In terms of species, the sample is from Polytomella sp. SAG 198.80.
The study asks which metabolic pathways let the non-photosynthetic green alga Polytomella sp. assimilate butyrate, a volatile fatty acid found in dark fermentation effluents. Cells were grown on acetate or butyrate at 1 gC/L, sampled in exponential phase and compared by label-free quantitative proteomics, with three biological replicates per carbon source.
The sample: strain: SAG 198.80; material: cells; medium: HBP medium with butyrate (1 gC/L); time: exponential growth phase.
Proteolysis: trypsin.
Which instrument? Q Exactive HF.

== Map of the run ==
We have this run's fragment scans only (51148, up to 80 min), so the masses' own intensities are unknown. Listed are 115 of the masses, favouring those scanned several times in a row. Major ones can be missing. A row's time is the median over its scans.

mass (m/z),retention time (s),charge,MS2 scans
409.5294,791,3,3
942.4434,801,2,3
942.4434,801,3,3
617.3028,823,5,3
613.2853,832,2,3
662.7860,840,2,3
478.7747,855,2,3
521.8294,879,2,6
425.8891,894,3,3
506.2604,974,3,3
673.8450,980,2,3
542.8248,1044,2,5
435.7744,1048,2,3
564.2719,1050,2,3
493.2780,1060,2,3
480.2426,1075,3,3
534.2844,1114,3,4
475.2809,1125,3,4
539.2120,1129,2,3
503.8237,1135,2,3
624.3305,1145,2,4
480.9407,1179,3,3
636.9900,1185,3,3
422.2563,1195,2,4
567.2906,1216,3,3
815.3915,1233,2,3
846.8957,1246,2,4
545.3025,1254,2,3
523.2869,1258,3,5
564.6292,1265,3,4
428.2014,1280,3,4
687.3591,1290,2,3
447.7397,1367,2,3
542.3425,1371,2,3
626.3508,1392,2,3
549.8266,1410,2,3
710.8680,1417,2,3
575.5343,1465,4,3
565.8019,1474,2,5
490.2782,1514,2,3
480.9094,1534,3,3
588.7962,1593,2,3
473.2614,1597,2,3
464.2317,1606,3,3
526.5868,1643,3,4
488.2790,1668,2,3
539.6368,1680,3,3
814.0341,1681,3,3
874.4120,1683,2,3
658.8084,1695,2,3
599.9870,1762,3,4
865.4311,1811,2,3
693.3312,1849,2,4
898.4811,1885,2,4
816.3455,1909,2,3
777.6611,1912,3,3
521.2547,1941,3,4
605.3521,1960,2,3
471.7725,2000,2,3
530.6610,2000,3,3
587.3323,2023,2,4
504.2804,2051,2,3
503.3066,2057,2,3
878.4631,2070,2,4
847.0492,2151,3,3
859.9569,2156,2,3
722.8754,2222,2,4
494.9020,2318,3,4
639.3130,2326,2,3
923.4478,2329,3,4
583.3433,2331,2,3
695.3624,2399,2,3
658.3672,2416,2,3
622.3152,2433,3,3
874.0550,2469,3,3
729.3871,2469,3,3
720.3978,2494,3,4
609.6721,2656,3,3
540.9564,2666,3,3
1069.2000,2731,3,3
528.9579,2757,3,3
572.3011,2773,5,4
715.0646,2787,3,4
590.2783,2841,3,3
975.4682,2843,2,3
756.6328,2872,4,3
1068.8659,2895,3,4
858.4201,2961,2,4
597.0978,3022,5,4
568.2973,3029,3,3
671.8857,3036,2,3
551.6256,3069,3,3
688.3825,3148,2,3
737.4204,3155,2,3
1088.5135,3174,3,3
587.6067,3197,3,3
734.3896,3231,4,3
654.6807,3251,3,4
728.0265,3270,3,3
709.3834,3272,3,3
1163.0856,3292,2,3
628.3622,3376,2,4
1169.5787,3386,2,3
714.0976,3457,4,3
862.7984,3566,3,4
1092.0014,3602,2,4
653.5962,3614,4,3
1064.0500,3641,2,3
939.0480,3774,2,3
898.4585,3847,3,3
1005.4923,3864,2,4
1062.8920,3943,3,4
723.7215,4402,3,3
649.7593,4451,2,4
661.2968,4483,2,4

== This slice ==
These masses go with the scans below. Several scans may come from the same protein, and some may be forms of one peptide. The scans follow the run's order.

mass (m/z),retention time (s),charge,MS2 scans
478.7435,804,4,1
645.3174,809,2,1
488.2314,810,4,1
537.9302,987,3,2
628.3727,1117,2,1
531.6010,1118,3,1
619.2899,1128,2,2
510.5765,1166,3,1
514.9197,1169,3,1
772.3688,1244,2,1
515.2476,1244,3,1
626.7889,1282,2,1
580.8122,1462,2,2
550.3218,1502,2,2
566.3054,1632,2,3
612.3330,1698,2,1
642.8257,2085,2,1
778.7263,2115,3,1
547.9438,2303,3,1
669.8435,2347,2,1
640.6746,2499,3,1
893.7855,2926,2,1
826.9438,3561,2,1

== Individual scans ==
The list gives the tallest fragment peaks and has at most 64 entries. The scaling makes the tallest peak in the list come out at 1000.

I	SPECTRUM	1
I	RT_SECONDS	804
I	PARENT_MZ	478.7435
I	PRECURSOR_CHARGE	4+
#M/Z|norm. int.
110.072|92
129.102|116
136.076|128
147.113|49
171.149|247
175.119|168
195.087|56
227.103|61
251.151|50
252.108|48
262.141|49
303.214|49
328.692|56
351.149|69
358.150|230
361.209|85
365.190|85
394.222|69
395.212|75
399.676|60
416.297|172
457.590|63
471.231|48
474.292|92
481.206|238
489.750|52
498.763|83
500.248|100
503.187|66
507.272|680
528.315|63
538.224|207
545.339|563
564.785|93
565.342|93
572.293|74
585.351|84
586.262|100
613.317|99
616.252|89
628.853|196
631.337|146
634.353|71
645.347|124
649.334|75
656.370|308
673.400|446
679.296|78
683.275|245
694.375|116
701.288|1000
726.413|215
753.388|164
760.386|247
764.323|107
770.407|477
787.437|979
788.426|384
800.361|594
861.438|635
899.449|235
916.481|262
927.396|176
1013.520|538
First choice: VVYGHLDDPENQELKR - 99%
Peak annotations: 110.072 imm H, 136.076 imm Y, 171.149 a2, 175.119 y1, 195.087 int. GH, 227.103 int. PE, 251.151 int. HL, 303.214 y2, 328.692 y5-NH3^2+, 358.150 int. YGH, 394.222 y6^2+, 416.297 y3, 471.231 int. YGHL, 481.206 int. HLDD, 498.763 y8-NH3^2+, 507.272 y8^2+, 528.315 y4-NH3, 545.339 y4, 564.785 y9^2+, 656.370 y5-NH3, 673.400 y5, 770.407 y6-NH3, 787.437 y6, 899.449 y7-NH3, 916.481 y7

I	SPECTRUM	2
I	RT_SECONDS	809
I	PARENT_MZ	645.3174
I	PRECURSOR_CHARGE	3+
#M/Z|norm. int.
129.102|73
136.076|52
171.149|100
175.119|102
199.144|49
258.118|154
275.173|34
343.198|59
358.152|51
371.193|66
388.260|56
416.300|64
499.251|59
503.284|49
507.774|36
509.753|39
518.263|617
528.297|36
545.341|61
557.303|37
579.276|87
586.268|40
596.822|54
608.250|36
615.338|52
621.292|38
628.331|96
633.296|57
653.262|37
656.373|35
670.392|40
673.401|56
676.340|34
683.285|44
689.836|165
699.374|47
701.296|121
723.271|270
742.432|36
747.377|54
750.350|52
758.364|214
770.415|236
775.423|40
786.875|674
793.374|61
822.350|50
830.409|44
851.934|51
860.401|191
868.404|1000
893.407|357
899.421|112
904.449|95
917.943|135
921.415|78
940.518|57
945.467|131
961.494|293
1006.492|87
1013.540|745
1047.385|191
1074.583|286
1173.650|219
Against scan 1, this peptide measures about 21.99 Da heavier. Shared peaks include that scan's y1, y3, y4 and y5. Shifted by that mass, divided by the ion's charge: scan 1's y8^2+ to 518.263.
First choice: VVYGHLDDPENQELKR with a sodium ion in place of a proton (+21.982 Da) (unlocalised) - 90%
Peak annotations: 136.076 imm Y, 171.149 a2, 175.119 y1, 199.144 b2, 358.152 int. YGH, 371.193 int. QEL, 416.300 y3, 509.753 y8-NH3^2+, 518.263 y8^2+, 545.341 y4, 579.276 y14^3+, 633.296 y10^2+, 656.373 y5-NH3, 673.401 y5, 689.836 y11^2+, 758.364 y12^2+, 770.415 y6-NH3, 786.875 y13^2+, 868.404 y14^2+, 899.421 b8, 917.943 y15^2+

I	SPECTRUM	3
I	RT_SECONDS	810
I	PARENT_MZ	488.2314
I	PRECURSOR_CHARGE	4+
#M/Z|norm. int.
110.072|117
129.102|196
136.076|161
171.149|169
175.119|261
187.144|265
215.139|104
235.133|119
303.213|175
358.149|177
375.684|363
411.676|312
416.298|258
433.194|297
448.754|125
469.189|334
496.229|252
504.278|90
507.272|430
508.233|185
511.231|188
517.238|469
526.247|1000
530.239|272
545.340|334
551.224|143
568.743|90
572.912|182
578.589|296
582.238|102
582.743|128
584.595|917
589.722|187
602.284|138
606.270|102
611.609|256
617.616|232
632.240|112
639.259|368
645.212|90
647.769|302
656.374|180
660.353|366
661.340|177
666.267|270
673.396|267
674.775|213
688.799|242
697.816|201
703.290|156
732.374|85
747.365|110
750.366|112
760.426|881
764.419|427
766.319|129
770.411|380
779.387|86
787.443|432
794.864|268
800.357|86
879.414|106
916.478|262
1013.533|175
Compared with scan 1, this peptide measures about 37.95 Da heavier. Shared peaks include scan 1's y1, y2, y3, y4, y5, y6, y7 and y8^2+.
First choice: VVYGHLDDPENQELKR with a calcium ion in place of two protons (+37.947 Da) (unlocalised) - 90%
Peak annotations: 110.072 imm H, 136.076 imm Y, 171.149 a2, 175.119 y1, 303.213 y2, 358.149 int. YGH, 411.676 b7^2+, 416.298 y3, 469.189 b8^2+, 507.272 y8^2+, 511.231 y12^3+, 530.239 y13^3+, 545.340 y4, 582.238 b10^2+, 582.743 b10^2+ isotope, 584.595 y14^3+, 617.616 y15^3+, 639.259 b11^2+, 656.374 y5-NH3, 673.396 y5, 697.816 y11^2+, 703.290 b12^2+, 770.411 y6-NH3, 787.443 y6, 916.478 y7, 1013.533 y8

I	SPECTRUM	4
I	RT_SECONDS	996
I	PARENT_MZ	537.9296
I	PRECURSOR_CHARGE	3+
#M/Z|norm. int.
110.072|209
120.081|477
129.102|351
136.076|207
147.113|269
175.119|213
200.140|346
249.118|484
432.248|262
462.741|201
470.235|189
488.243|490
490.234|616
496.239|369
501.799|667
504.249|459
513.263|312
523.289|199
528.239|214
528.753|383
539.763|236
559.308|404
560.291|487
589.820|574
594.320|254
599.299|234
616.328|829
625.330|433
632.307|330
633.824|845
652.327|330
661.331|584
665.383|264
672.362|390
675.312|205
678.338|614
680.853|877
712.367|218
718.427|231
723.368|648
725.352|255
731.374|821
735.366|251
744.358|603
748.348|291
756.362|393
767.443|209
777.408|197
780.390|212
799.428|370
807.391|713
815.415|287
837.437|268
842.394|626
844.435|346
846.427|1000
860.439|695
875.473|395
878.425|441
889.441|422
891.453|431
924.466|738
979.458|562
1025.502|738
First choice: M(ox)TENDGARPFVLSR selected as M+3 - 90%
Peak annotations: 120.081 imm F, 175.119 y1, 501.799 y9^2+, 559.308 y10^2+, 616.328 y11^2+, 680.853 y12^2+, 718.427 y6, 731.374 y13^2+

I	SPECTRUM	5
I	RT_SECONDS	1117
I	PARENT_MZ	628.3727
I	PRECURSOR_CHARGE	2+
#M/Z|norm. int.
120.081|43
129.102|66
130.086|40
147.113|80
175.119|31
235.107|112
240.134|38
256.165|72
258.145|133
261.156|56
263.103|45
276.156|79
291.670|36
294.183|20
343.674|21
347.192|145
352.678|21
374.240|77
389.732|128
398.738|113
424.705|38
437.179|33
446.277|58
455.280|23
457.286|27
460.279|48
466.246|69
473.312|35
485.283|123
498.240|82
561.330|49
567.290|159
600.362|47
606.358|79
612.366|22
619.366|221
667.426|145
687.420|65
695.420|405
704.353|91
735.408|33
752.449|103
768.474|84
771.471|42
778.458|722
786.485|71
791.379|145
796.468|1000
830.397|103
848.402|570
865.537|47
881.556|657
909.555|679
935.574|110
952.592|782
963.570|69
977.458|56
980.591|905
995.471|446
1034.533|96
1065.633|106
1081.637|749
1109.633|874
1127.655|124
First choice: RLNTPLTLAEK - 99%
Peak annotations: 129.102 y1-H2O, 130.086 y1-NH3, 147.113 y1, 258.145 y2-H2O, 276.156 y2, 291.670 b5^2+, 347.192 y3, 389.732 b7-H2O^2+, 398.738 b7^2+, 446.277 b8-H2O^2+, 455.280 b8^2+, 457.286 a4, 460.279 y4, 485.283 b4, 561.330 y5, 619.366 p-H2O^2+, 667.426 a6, 695.420 b6, 768.474 a7, 771.471 y7, 778.458 b7-H2O, 796.468 b7, 881.556 a8, 909.555 b8, 952.592 a9, 963.570 b9-NH3, 980.591 b9, 1081.637 y10-H2O, 1109.633 b10
Likely interfering peptide: DFFGSHTYQR, 2+, precursor 629.29. Ions: 175.119 y1, 263.103 b2, 567.290 y4, 704.353 y5, 791.379 y6, 848.402 y7, 995.471 y8

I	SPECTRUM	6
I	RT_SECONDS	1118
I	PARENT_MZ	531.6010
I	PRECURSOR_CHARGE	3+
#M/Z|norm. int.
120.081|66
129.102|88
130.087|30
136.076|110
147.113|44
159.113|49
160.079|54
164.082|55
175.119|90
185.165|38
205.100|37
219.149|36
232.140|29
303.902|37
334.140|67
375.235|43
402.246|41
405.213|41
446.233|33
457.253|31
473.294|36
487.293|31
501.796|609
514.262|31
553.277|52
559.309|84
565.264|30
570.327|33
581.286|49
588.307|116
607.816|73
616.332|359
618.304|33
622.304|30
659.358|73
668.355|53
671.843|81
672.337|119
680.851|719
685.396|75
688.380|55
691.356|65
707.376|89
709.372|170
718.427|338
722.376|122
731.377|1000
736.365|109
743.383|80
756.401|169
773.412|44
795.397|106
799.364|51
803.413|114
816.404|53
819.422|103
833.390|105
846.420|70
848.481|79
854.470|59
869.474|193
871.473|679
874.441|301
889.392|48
First choice: MTENDGARPFVLSR - 99%
Peak annotations: 120.081 imm F, 175.119 y1, 205.100 a2, 334.140 a3, 375.235 y3, 501.796 y9^2+, 559.309 y10^2+, 607.816 y11-NH3^2+, 616.332 y11^2+, 671.843 y12-H2O^2+, 672.337 y12-NH3^2+, 680.851 y12^2+, 718.427 y6, 722.376 y13-H2O^2+, 731.377 y13^2+

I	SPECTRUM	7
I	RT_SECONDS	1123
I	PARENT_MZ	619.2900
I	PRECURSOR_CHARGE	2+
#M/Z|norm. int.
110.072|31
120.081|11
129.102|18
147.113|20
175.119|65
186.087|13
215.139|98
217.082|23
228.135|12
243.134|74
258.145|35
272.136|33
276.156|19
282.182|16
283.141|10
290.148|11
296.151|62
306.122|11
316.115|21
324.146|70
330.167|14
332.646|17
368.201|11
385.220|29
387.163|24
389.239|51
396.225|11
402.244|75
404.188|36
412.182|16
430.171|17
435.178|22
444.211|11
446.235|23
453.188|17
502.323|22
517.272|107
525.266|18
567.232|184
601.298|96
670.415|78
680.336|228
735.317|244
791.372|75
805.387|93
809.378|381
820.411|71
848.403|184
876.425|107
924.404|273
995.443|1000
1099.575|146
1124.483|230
First choice: LEADEYLNDR - 99%
Peak annotations: 175.119 y1, 215.139 a2, 228.135 int. LN, 243.134 b2, 272.136 y2-H2O, 290.148 y2, 316.115 int. EAD, 387.163 y3-NH3, 404.188 y3, 517.272 y4, 680.336 y5, 791.372 y6-H2O, 809.378 y6, 924.404 y7, 995.443 y8, 1124.483 y9

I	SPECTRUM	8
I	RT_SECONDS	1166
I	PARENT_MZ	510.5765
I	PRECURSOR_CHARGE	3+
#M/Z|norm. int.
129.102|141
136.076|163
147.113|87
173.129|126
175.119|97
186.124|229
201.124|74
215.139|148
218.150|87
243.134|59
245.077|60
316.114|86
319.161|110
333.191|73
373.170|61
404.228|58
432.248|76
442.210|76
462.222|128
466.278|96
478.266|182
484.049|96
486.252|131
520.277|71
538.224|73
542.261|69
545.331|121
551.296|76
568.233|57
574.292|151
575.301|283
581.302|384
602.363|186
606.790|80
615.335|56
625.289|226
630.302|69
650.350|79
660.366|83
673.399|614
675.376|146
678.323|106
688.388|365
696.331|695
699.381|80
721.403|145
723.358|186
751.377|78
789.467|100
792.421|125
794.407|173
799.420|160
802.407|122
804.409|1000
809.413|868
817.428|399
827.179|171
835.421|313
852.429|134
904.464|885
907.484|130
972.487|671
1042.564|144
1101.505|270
Against scan 7, this peptide measures about 292.14 Da heavier. The peaks in common include that scan's b2. Moved by the same mass: scan 7's y3 to 696.331 (y5 here), y4 to 809.413 (y6 here), y5 to 972.487 (y7 here).
First choice: LEADEYLN(deam)DRYK - 99%
Peak annotations: 129.102 y1-H2O, 136.076 imm Y, 147.113 y1, 215.139 a2, 243.134 b2, 316.114 int. EAD, 466.278 y3, 542.261 y8-H2O^2+, 581.302 y4, 678.323 y5-H2O, 696.331 y5, 809.413 y6, 972.487 y7

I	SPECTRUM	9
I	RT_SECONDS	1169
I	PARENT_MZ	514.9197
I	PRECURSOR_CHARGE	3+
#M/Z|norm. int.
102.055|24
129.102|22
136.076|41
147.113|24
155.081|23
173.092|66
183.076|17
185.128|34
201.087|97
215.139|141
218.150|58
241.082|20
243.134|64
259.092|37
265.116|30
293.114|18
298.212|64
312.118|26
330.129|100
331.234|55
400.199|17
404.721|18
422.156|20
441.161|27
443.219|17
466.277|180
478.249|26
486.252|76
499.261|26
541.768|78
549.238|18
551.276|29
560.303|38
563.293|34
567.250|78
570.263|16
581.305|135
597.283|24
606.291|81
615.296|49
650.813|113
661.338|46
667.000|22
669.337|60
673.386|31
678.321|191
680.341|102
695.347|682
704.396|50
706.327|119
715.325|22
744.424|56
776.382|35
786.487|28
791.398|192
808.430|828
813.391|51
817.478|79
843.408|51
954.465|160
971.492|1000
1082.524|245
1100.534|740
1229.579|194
First choice: LEAEEYLNDRYK - 99%
Peak annotations: 102.055 imm E, 129.102 y1-H2O, 136.076 imm Y, 147.113 y1, 173.092 int. EA-CO, 183.076 int. EA-H2O, 201.087 int. EA, 215.139 a2, 241.082 int. EE-H2O, 243.134 b2, 259.092 int. EE, 293.114 int. EY, 312.118 int. EAE-H2O, 330.129 int. EAE, 404.721 y6^2+, 422.156 int. EEY, 466.277 y3, 486.252 y7^2+, 499.261 int. LNDR, 541.768 y8-H2O^2+, 549.238 int. NDRY, 563.293 y4-H2O, 581.305 y4, 606.291 y9-H2O^2+, 615.296 y9^2+, 650.813 y10^2+, 678.321 y5-NH3, 695.347 y5, 706.327 y11-H2O^2+, 791.398 y6-NH3, 808.430 y6, 954.465 y7-NH3, 971.492 y7, 1082.524 y8-H2O, 1100.534 y8, 1229.579 y9

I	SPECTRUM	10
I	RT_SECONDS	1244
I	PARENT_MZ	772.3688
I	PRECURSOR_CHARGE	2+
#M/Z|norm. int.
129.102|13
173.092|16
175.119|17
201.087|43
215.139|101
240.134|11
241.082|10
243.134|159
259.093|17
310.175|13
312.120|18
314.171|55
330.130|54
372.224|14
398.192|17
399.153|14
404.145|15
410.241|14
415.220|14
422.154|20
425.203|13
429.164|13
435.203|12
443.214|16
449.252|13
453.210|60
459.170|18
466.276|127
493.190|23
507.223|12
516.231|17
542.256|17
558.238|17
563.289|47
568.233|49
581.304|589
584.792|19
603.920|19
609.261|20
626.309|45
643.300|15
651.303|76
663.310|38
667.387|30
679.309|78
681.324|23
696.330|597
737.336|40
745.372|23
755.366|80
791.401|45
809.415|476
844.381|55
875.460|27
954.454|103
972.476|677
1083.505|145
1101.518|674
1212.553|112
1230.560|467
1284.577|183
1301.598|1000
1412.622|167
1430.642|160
Against scan 9, the neutral mass is about 0.99 Da heavier. Recurring here: that scan's b2, y3 and y4. Moved by the same mass: scan 9's y5 to 696.330, y6 to 809.415, y7 to 972.476, y8 to 1101.518, y9 to 1230.560.
First choice: LEAEEYLN(deam)DRYK - 99%
Peak annotations: 129.102 y1-H2O, 173.092 int. EA-CO, 201.087 int. EA, 215.139 a2, 241.082 int. EE-H2O, 243.134 b2, 259.093 int. EE, 310.175 y2, 312.120 int. EAE-H2O, 314.171 b3, 330.130 int. EAE, 404.145 int. EEY-H2O, 415.220 a4, 422.154 int. EEY, 425.203 b4-H2O, 443.214 b4, 449.252 y3-NH3, 459.170 int. EAEE, 466.276 y3, 493.190 int. AEEY, 542.256 y8-H2O^2+, 563.289 y4-H2O, 581.304 y4, 651.303 y10^2+, 679.309 y5-NH3, 696.330 y5, 791.401 y6-H2O, 809.415 y6, 972.476 y7, 1083.505 y8-H2O, 1101.518 y8, 1212.553 y9-H2O, 1230.560 y9, 1284.577 y10-NH3, 1301.598 y10, 1412.622 y11-H2O, 1430.642 y11

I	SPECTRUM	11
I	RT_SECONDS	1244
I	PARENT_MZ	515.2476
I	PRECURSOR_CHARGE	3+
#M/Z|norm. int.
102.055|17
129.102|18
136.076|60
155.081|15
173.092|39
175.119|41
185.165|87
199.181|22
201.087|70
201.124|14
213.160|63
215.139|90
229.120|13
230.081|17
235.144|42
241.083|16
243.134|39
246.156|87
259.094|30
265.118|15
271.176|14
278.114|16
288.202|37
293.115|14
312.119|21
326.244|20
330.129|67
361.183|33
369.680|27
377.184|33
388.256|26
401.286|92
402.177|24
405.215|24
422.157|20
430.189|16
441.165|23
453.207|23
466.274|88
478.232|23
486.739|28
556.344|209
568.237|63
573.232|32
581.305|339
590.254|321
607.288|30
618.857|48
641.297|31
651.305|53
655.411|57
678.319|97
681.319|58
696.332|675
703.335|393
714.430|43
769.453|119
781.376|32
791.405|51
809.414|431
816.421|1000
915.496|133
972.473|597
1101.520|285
Same neutral mass as scan 10, at another charge and at about the same time. Recurring here: that scan's b2, y3, y4, y5, y6, y7, y8 and y10^2+.
First choice: LEAEEYLN(deam)DRYK - 99%
Peak annotations: 102.055 imm E, 129.102 y1-H2O, 136.076 imm Y, 173.092 int. EA-CO, 201.087 int. EA, 201.124 int. LN(deam)-CO, 215.139 a2, 229.120 int. LN(deam), 241.083 int. EE-H2O, 243.134 b2, 259.094 int. EE, 265.118 int. EY-CO, 293.115 int. EY, 312.119 int. EAE-H2O, 330.129 int. EAE, 405.215 y6^2+, 422.157 int. EEY, 466.274 y3, 478.232 y7-NH3^2+, 486.739 y7^2+, 581.305 y4, 651.305 y10^2+, 678.319 y5-H2O, 696.332 y5, 791.405 y6-H2O, 809.414 y6, 972.473 y7, 1101.520 y8

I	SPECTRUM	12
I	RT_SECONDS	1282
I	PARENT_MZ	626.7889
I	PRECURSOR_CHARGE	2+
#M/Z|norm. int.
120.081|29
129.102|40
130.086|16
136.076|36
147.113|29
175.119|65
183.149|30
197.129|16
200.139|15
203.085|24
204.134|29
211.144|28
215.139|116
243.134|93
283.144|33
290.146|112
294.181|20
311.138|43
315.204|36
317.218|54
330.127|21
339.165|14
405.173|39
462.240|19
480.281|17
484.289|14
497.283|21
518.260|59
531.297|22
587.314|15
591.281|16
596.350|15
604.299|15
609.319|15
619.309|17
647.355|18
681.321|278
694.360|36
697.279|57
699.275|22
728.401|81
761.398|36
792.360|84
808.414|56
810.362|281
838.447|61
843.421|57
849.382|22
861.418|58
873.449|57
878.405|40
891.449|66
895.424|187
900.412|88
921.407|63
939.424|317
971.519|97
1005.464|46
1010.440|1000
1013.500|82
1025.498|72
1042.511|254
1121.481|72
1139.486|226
Relative to scan 11, the neutral mass is about 291.16 Da lighter. Recurring here: that scan's b2. Shifted by that mass: that scan's y3 to 175.119 (y1 here), y4 to 290.146 (y2 here), y5 to 405.173 (y3 here), y6 to 518.260 (y4 here), y7 to 681.321 (y5 here).
First choice: LEAEEYLN(deam)DR - 99%
Peak annotations: 136.076 imm Y, 175.119 y1, 215.139 a2, 243.134 b2, 290.146 y2, 330.127 int. EAE, 405.173 y3, 518.260 y4, 681.321 y5, 792.360 y6-H2O, 810.362 y6, 1010.440 y8, 1121.481 y9-H2O, 1139.486 y9

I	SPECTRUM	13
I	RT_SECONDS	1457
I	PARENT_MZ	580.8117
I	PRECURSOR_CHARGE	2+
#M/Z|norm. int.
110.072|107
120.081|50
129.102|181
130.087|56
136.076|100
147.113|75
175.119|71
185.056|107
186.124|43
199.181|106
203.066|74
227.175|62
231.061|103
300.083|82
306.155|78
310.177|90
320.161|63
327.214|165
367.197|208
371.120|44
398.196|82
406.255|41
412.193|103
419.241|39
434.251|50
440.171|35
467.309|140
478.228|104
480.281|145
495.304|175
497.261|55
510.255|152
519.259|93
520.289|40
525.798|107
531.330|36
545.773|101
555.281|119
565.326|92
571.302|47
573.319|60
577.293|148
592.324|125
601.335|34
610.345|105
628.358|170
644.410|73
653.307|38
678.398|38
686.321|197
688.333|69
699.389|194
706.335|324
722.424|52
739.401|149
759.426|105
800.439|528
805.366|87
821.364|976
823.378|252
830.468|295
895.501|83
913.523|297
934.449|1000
First choice: LLIDEVSSER - 99%
Peak annotations: 175.119 y1, 199.181 a2, 227.175 b2, 478.228 y4, 577.293 y5, 688.333 y6-H2O, 706.335 y6, 821.364 y7, 934.449 y8

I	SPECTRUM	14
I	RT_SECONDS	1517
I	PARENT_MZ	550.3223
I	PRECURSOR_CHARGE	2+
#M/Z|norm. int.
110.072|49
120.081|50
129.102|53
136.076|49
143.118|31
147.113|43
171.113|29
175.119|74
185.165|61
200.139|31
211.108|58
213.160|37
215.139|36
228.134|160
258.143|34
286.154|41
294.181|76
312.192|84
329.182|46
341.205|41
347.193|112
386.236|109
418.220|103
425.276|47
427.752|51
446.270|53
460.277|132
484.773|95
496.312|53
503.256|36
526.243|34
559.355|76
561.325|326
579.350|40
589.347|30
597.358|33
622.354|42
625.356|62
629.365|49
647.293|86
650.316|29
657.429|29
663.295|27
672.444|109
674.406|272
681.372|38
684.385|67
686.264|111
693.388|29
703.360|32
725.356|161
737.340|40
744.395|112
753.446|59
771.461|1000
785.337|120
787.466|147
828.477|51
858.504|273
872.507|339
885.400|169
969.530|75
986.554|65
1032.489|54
Compared with scan 5, the neutral mass is about 156.10 Da lighter. Shared peaks include that scan's y1, y3, y4, y5 and y7. Moved by the same mass: that scan's b4 to 329.182 (b3 here), b8 to 753.446 (b7 here).
First choice: LNTPLTLAEK - 99%
Peak annotations: 129.102 y1-H2O, 147.113 y1, 200.139 a2, 211.108 b2-NH3, 215.139 int. LT, 228.134 b2, 258.143 y2-H2O, 294.181 int. TPL-H2O, 312.192 int. TPL, 329.182 b3, 347.193 y3, 386.236 y7^2+, 425.276 int. PLTL, 427.752 y8-H2O^2+, 460.277 y4, 484.773 y9-H2O^2+, 496.312 int. PLTLA, 561.325 y5, 622.354 b6-H2O, 625.356 int. PLTLAE, 674.406 y6, 753.446 b7, 771.461 y7, 872.507 y8, 969.530 y9-NH3, 986.554 y9

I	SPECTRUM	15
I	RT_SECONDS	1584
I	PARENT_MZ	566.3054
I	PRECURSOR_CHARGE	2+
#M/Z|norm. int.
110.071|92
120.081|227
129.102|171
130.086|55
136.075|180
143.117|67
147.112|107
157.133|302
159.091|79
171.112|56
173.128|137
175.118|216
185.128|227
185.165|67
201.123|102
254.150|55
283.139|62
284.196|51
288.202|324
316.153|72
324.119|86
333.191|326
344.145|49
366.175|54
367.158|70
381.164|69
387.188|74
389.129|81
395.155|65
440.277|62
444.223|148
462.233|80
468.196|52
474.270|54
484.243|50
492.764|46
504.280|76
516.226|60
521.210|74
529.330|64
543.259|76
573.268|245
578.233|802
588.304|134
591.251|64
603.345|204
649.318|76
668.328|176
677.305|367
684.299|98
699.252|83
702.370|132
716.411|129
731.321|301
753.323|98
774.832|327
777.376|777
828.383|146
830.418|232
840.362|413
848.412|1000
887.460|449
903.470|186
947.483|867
First choice: AIVATVDEWK - 99%
Peak annotations: 129.102 y1-H2O, 130.086 y1-NH3, 147.112 y1, 157.133 a2, 159.091 imm W, 185.128 b2, 284.196 b3, 333.191 y2, 344.145 int. VDE, 387.188 int. ATVD, 444.223 y3-H2O, 462.233 y3, 777.376 y6, 848.412 y7, 947.483 y8

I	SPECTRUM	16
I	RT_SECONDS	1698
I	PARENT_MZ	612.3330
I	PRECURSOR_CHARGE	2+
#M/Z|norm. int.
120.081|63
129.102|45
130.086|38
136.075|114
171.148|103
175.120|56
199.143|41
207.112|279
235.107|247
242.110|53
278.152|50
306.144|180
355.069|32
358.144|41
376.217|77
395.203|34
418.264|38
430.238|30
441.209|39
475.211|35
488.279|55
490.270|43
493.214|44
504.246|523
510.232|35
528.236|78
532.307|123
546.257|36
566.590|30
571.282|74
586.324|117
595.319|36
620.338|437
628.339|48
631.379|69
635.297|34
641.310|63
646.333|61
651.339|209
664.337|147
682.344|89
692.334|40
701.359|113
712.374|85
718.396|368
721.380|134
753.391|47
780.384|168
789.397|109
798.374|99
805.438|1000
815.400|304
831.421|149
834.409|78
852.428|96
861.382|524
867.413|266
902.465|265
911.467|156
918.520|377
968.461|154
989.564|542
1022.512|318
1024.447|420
First choice: SFALSSVNSAIK - 99%
Peak annotations: 120.081 imm F, 129.102 y1-H2O, 130.086 y1-NH3, 207.112 a2, 235.107 b2, 278.152 a3, 306.144 b3, 418.264 y4, 532.307 y5, 631.379 y6, 805.438 y8, 918.520 y9, 989.564 y10

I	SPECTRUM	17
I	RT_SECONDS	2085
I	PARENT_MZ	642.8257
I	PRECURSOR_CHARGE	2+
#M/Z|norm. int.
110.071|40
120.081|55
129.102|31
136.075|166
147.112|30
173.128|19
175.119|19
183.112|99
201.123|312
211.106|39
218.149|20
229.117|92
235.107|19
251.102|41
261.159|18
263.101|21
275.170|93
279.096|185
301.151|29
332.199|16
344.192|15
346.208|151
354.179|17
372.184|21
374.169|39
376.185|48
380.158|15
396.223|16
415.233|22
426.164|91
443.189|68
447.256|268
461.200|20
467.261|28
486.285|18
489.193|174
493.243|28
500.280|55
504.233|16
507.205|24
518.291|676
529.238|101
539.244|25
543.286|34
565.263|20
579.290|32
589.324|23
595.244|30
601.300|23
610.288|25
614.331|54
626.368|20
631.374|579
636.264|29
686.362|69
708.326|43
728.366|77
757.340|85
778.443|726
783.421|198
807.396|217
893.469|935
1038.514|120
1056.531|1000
First choice: EVYDFLATAGAK - 99%
Peak annotations: 120.081 imm F, 129.102 y1-H2O, 136.075 imm Y, 147.112 y1, 201.123 a2, 211.106 b2-H2O, 218.149 y2, 229.117 b2, 235.107 int. DF-CO, 251.102 int. YD-CO, 261.159 int. FL, 263.101 int. DF, 275.170 y3, 279.096 int. YD, 301.151 int. ATAG, 346.208 y4, 374.169 b3-H2O, 376.185 int. DFL, 426.164 int. YDF, 447.256 y5, 489.193 b4-H2O, 500.280 y6-H2O, 507.205 b4, 518.291 y6, 539.244 int. YDFL, 631.374 y7, 636.264 b5-H2O, 778.443 y8, 893.469 y9, 1038.514 y10-H2O, 1056.531 y10

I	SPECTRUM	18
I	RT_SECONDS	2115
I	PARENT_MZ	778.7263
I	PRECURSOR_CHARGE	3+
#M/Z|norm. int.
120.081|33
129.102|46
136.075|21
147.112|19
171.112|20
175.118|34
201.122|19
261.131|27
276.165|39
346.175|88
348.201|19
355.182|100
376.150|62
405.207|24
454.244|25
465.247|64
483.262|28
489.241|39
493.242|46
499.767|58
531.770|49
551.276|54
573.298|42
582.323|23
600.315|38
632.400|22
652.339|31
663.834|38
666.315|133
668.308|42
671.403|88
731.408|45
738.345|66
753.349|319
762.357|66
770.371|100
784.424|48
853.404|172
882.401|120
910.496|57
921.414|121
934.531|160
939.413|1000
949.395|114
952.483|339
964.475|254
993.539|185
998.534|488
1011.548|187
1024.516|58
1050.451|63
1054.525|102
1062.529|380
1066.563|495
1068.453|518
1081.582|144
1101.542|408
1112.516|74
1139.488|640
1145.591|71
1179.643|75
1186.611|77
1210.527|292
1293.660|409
First choice: LKPWAVGSATLAAEGESNFETR - 99%
Peak annotations: 120.081 imm F, 171.112 int. AV, 175.118 y1, 276.165 y2, 405.207 y3, 454.244 int. PWAV, 666.315 y5, 753.349 y6, 939.413 y8, 993.539 b10-H2O, 1011.548 b10, 1050.451 y9-H2O, 1068.453 y9, 1139.488 y10, 1210.527 y11

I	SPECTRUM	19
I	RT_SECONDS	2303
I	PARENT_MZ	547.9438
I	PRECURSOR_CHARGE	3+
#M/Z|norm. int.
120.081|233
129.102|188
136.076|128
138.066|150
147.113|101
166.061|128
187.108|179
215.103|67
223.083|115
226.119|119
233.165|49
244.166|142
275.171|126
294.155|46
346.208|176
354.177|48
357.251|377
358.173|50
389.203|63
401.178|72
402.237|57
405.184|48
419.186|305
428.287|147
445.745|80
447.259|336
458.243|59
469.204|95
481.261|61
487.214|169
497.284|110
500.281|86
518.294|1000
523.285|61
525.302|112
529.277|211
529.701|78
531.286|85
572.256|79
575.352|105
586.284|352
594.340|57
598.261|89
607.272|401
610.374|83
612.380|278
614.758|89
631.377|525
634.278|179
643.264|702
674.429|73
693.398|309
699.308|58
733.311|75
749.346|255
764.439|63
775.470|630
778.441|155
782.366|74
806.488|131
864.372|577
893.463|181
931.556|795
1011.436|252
Against scan 17, this peptide measures about 357.17 Da heavier. Recurring here: scan 17's y1, y3, y4, y5, y6, y7, y8 and y9. Moved by the same mass: that scan's b2 to 586.284 (b5 here), b4 to 864.372 (b7 here).
First choice: N(deam)NKEVYDFLATAGAK - 50%; NN(deam)KEVYDFLATAGAK - 45%
Too few site-determining ions to place the modification firmly.
Peak annotations, taking the likeliest candidate: 120.081 imm F, 129.102 y1-H2O, 136.076 imm Y, 147.113 y1, 275.171 y3, 346.208 y4, 358.173 b3, 447.259 y5, 469.204 b4-H2O, 487.214 b4, 500.281 y6-H2O, 518.294 y6, 586.284 b5, 631.377 y7, 749.346 b6, 778.441 y8, 864.372 b7, 893.463 y9, 1011.436 b8

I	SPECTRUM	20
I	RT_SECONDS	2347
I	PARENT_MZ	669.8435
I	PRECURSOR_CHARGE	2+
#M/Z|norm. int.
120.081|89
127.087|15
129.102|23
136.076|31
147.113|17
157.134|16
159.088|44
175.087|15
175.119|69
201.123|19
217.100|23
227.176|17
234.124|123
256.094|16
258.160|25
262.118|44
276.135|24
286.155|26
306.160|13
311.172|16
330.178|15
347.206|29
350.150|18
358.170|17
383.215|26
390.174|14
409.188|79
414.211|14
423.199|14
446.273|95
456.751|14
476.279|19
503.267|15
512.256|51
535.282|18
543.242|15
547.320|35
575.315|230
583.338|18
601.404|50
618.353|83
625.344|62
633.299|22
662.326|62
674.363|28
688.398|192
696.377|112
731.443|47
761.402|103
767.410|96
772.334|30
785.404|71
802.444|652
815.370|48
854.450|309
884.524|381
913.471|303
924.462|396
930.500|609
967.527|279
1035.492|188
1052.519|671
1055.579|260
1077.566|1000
First choice: NFFQNIEVATR - 99%
Peak annotations: 120.081 imm F, 175.119 y1, 234.124 a2, 258.160 y2-H2O, 262.118 b2, 276.135 int. FQ, 330.178 y3-NH3, 347.206 y3, 409.188 b3, 446.273 y4, 456.751 y8-H2O^2+, 575.315 y5, 688.398 y6, 802.444 y7, 913.471 y8-NH3, 930.500 y8, 1077.566 y9

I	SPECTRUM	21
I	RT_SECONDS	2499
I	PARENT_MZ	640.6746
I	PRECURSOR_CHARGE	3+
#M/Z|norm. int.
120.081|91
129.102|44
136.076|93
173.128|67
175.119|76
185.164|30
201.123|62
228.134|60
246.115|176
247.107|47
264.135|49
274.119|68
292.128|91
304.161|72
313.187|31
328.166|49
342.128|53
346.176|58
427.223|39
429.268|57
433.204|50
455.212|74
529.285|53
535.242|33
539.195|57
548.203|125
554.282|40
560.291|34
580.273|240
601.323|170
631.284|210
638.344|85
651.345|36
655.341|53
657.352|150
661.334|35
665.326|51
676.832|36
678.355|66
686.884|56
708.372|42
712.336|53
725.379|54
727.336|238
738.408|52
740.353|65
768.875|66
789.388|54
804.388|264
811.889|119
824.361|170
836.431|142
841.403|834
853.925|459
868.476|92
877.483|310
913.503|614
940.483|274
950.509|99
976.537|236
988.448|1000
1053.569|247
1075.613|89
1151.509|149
First choice: YQVPEDIVVSSWIEKK - 60%
Peak annotations: 129.102 y1-H2O, 136.076 imm Y, 264.135 a2, 274.119 b2-H2O, 292.128 b2, 708.372 y12-NH3^2+, 877.483 y7, 976.537 y8, 1075.613 y9

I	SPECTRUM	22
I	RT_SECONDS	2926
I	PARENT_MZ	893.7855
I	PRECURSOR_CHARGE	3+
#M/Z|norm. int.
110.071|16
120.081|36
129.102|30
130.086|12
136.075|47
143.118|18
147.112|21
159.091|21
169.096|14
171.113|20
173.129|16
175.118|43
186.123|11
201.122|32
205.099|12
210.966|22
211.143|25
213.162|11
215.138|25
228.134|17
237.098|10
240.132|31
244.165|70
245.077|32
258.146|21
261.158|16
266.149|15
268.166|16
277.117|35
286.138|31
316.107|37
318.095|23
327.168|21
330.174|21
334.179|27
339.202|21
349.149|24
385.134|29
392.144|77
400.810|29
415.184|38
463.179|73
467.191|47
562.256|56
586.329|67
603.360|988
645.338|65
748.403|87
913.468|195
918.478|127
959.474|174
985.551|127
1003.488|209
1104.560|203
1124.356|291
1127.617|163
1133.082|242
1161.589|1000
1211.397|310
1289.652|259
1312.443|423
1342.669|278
First choice: VADEFISVTLDAEKGGEVTDPAIFR - 90%
Peak annotations: 120.081 imm F, 143.118 a2, 169.096 int. PA, 171.113 b2, 173.129 int. IS-CO, 175.118 y1, 186.123 int. KG, 201.122 int. IS, 215.138 int. TL, 245.077 int. DE, 258.146 a3, 261.158 int. FI, 277.117 int. EF, 286.138 b3, 392.144 int. DEF, 415.184 b4, 463.179 int. ADEF, 562.256 b5, 586.329 y5-NH3, 603.360 y5, 645.338 y12^2+, 1104.560 y10, 1133.082 y21^2+, 1161.589 y11

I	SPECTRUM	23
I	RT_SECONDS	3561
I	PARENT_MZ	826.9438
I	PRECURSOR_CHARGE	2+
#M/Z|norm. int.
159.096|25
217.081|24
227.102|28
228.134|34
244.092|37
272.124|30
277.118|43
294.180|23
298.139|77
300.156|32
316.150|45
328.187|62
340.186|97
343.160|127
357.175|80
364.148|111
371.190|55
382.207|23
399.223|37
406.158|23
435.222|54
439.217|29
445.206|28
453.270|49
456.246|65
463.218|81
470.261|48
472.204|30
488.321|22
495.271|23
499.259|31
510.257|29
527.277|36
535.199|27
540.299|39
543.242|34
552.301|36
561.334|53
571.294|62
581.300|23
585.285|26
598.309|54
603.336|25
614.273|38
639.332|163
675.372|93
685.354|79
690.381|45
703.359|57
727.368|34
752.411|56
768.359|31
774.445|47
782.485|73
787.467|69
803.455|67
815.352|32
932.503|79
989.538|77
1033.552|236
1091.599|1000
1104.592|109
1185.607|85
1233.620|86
First choice: VSEFVPEIISYIEK - 90%
Peak annotations: 298.139 b3-H2O, 316.150 b3, 340.186 int. PEI, 364.148 int. SEF, 435.222 a4, 445.206 b4-H2O, 453.270 int. PEII, 463.218 b4, 540.299 int. PEIIS, 552.301 y4, 639.332 y5, 752.411 y6, 1091.599 y9

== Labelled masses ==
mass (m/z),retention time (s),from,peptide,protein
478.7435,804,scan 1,VVYGHLDDPENQELKR,Aconitase/3-isopropylmalate dehydratase large subunit alpha/beta/alpha domain-containing protein (A0A7S0YM73)
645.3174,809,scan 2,VVYGHLDDPENQELKR with a sodium ion in place of a proton (+21.982 Da) (unlocalised),Aconitase/3-isopropylmalate dehydratase large subunit alpha/beta/alpha domain-containing protein (A0A7S0YM73)
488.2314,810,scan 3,"VVYGHLDDPENQELKR, carrying a calcium ion in place of two protons (+37.947 Da) at an undetermined site",Aconitase/3-isopropylmalate dehydratase large subunit alpha/beta/alpha domain-containing protein (A0A7S0YM73)
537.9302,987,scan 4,M(ox)TENDGARPFVLSR selected as M+3,Glucosidase II subunit alpha (A0A7S0UX36)
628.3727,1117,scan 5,RLNTPLTLAEK,Aconitase/3-isopropylmalate dehydratase large subunit alpha/beta/alpha domain-containing protein (A0A7S0YM73)
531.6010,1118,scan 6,MTENDGARPFVLSR,Glucosidase II subunit alpha (A0A7S0UX36)
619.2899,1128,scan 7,LEADEYLNDR,a variant or close relative of Aconitase/3-isopropylmalate dehydratase large subunit alpha/beta/alpha domain-containing protein (A0A7S0YM73)
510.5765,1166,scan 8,LEADEYLN(deam)DRYK,a variant or close relative of Aconitase/3-isopropylmalate dehydratase large subunit alpha/beta/alpha domain-containing protein (A0A7S0YM73)
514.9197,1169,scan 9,LEAEEYLNDRYK,Aconitase/3-isopropylmalate dehydratase large subunit alpha/beta/alpha domain-containing protein (A0A7S0YM73)
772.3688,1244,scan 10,LEAEEYLN(deam)DRYK,Aconitase/3-isopropylmalate dehydratase large subunit alpha/beta/alpha domain-containing protein (A0A7S0YM73)
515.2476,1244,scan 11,LEAEEYLN(deam)DRYK,Aconitase/3-isopropylmalate dehydratase large subunit alpha/beta/alpha domain-containing protein (A0A7S0YM73)
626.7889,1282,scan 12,LEAEEYLN(deam)DR,Aconitase/3-isopropylmalate dehydratase large subunit alpha/beta/alpha domain-containing protein (A0A7S0YM73)
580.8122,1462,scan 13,LLIDEVSSER,Glucosidase II subunit alpha (A0A7S0UX36)
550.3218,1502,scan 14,LNTPLTLAEK,Aconitase/3-isopropylmalate dehydratase large subunit alpha/beta/alpha domain-containing protein (A0A7S0YM73)
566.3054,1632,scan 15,AIVATVDEWK,tRNA synthetases class I catalytic domain-containing protein (A0A7S0UX92)
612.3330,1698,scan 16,SFALSSVNSAIK,tRNA synthetases class I catalytic domain-containing protein (A0A7S0UX92)
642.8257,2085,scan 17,EVYDFLATAGAK,a variant or close relative of Aconitase/3-isopropylmalate dehydratase large subunit alpha/beta/alpha domain-containing protein (A0A7S0YM73)
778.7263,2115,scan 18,LKPWAVGSATLAAEGESNFETR,tRNA synthetases class I catalytic domain-containing protein (A0A7S0UX92)
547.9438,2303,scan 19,N(deam)NKEVYDFLATAGAK (site uncertain),a variant or close relative of Aconitase/3-isopropylmalate dehydratase large subunit alpha/beta/alpha domain-containing protein (A0A7S0YM73)
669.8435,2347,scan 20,NFFQNIEVATR,tRNA synthetases class I catalytic domain-containing protein (A0A7S0UX92)
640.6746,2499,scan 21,YQVPEDIVVSSWIEKK (uncertain),"Glucosidase II subunit alpha (A0A7S0UX36), if the peptide is right"
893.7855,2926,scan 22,VADEFISVTLDAEKGGEVTDPAIFR,tRNA synthetases class I catalytic domain-containing protein (A0A7S0UX92)
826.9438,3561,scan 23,VSEFVPEIISYIEK,tRNA synthetases class I catalytic domain-containing protein (A0A7S0UX92)

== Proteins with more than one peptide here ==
- Scans 1, 2, 3, 5, 7, 8, 9, 10, 11, 12, 14, 17 and 19: 9 peptides of Aconitase/3-isopropylmalate dehydratase large subunit alpha/beta/alpha domain-containing protein (PPAR00522_LOCUS18566, A0A7S0YM73, Polytomella parva) or of its close relatives.
- Scans 4, 6 and 13: 2 peptides of Glucosidase II subunit alpha (PPAR00522_LOCUS7393, A0A7S0UX36, Polytomella parva). These scans cover residues 94-103 and 559-572 of its 1057 residues. Scan 21 may belong here too.
- Scans 15, 16, 18, 20, 22 and 23: 6 peptides of tRNA synthetases class I catalytic domain-containing protein (PPAR00522_LOCUS7751, A0A7S0UX92, Polytomella parva). These scans cover residues 149-160, 238-262, 290-303, 334-355, 795-804 and 990-1000 of its 1146 residues.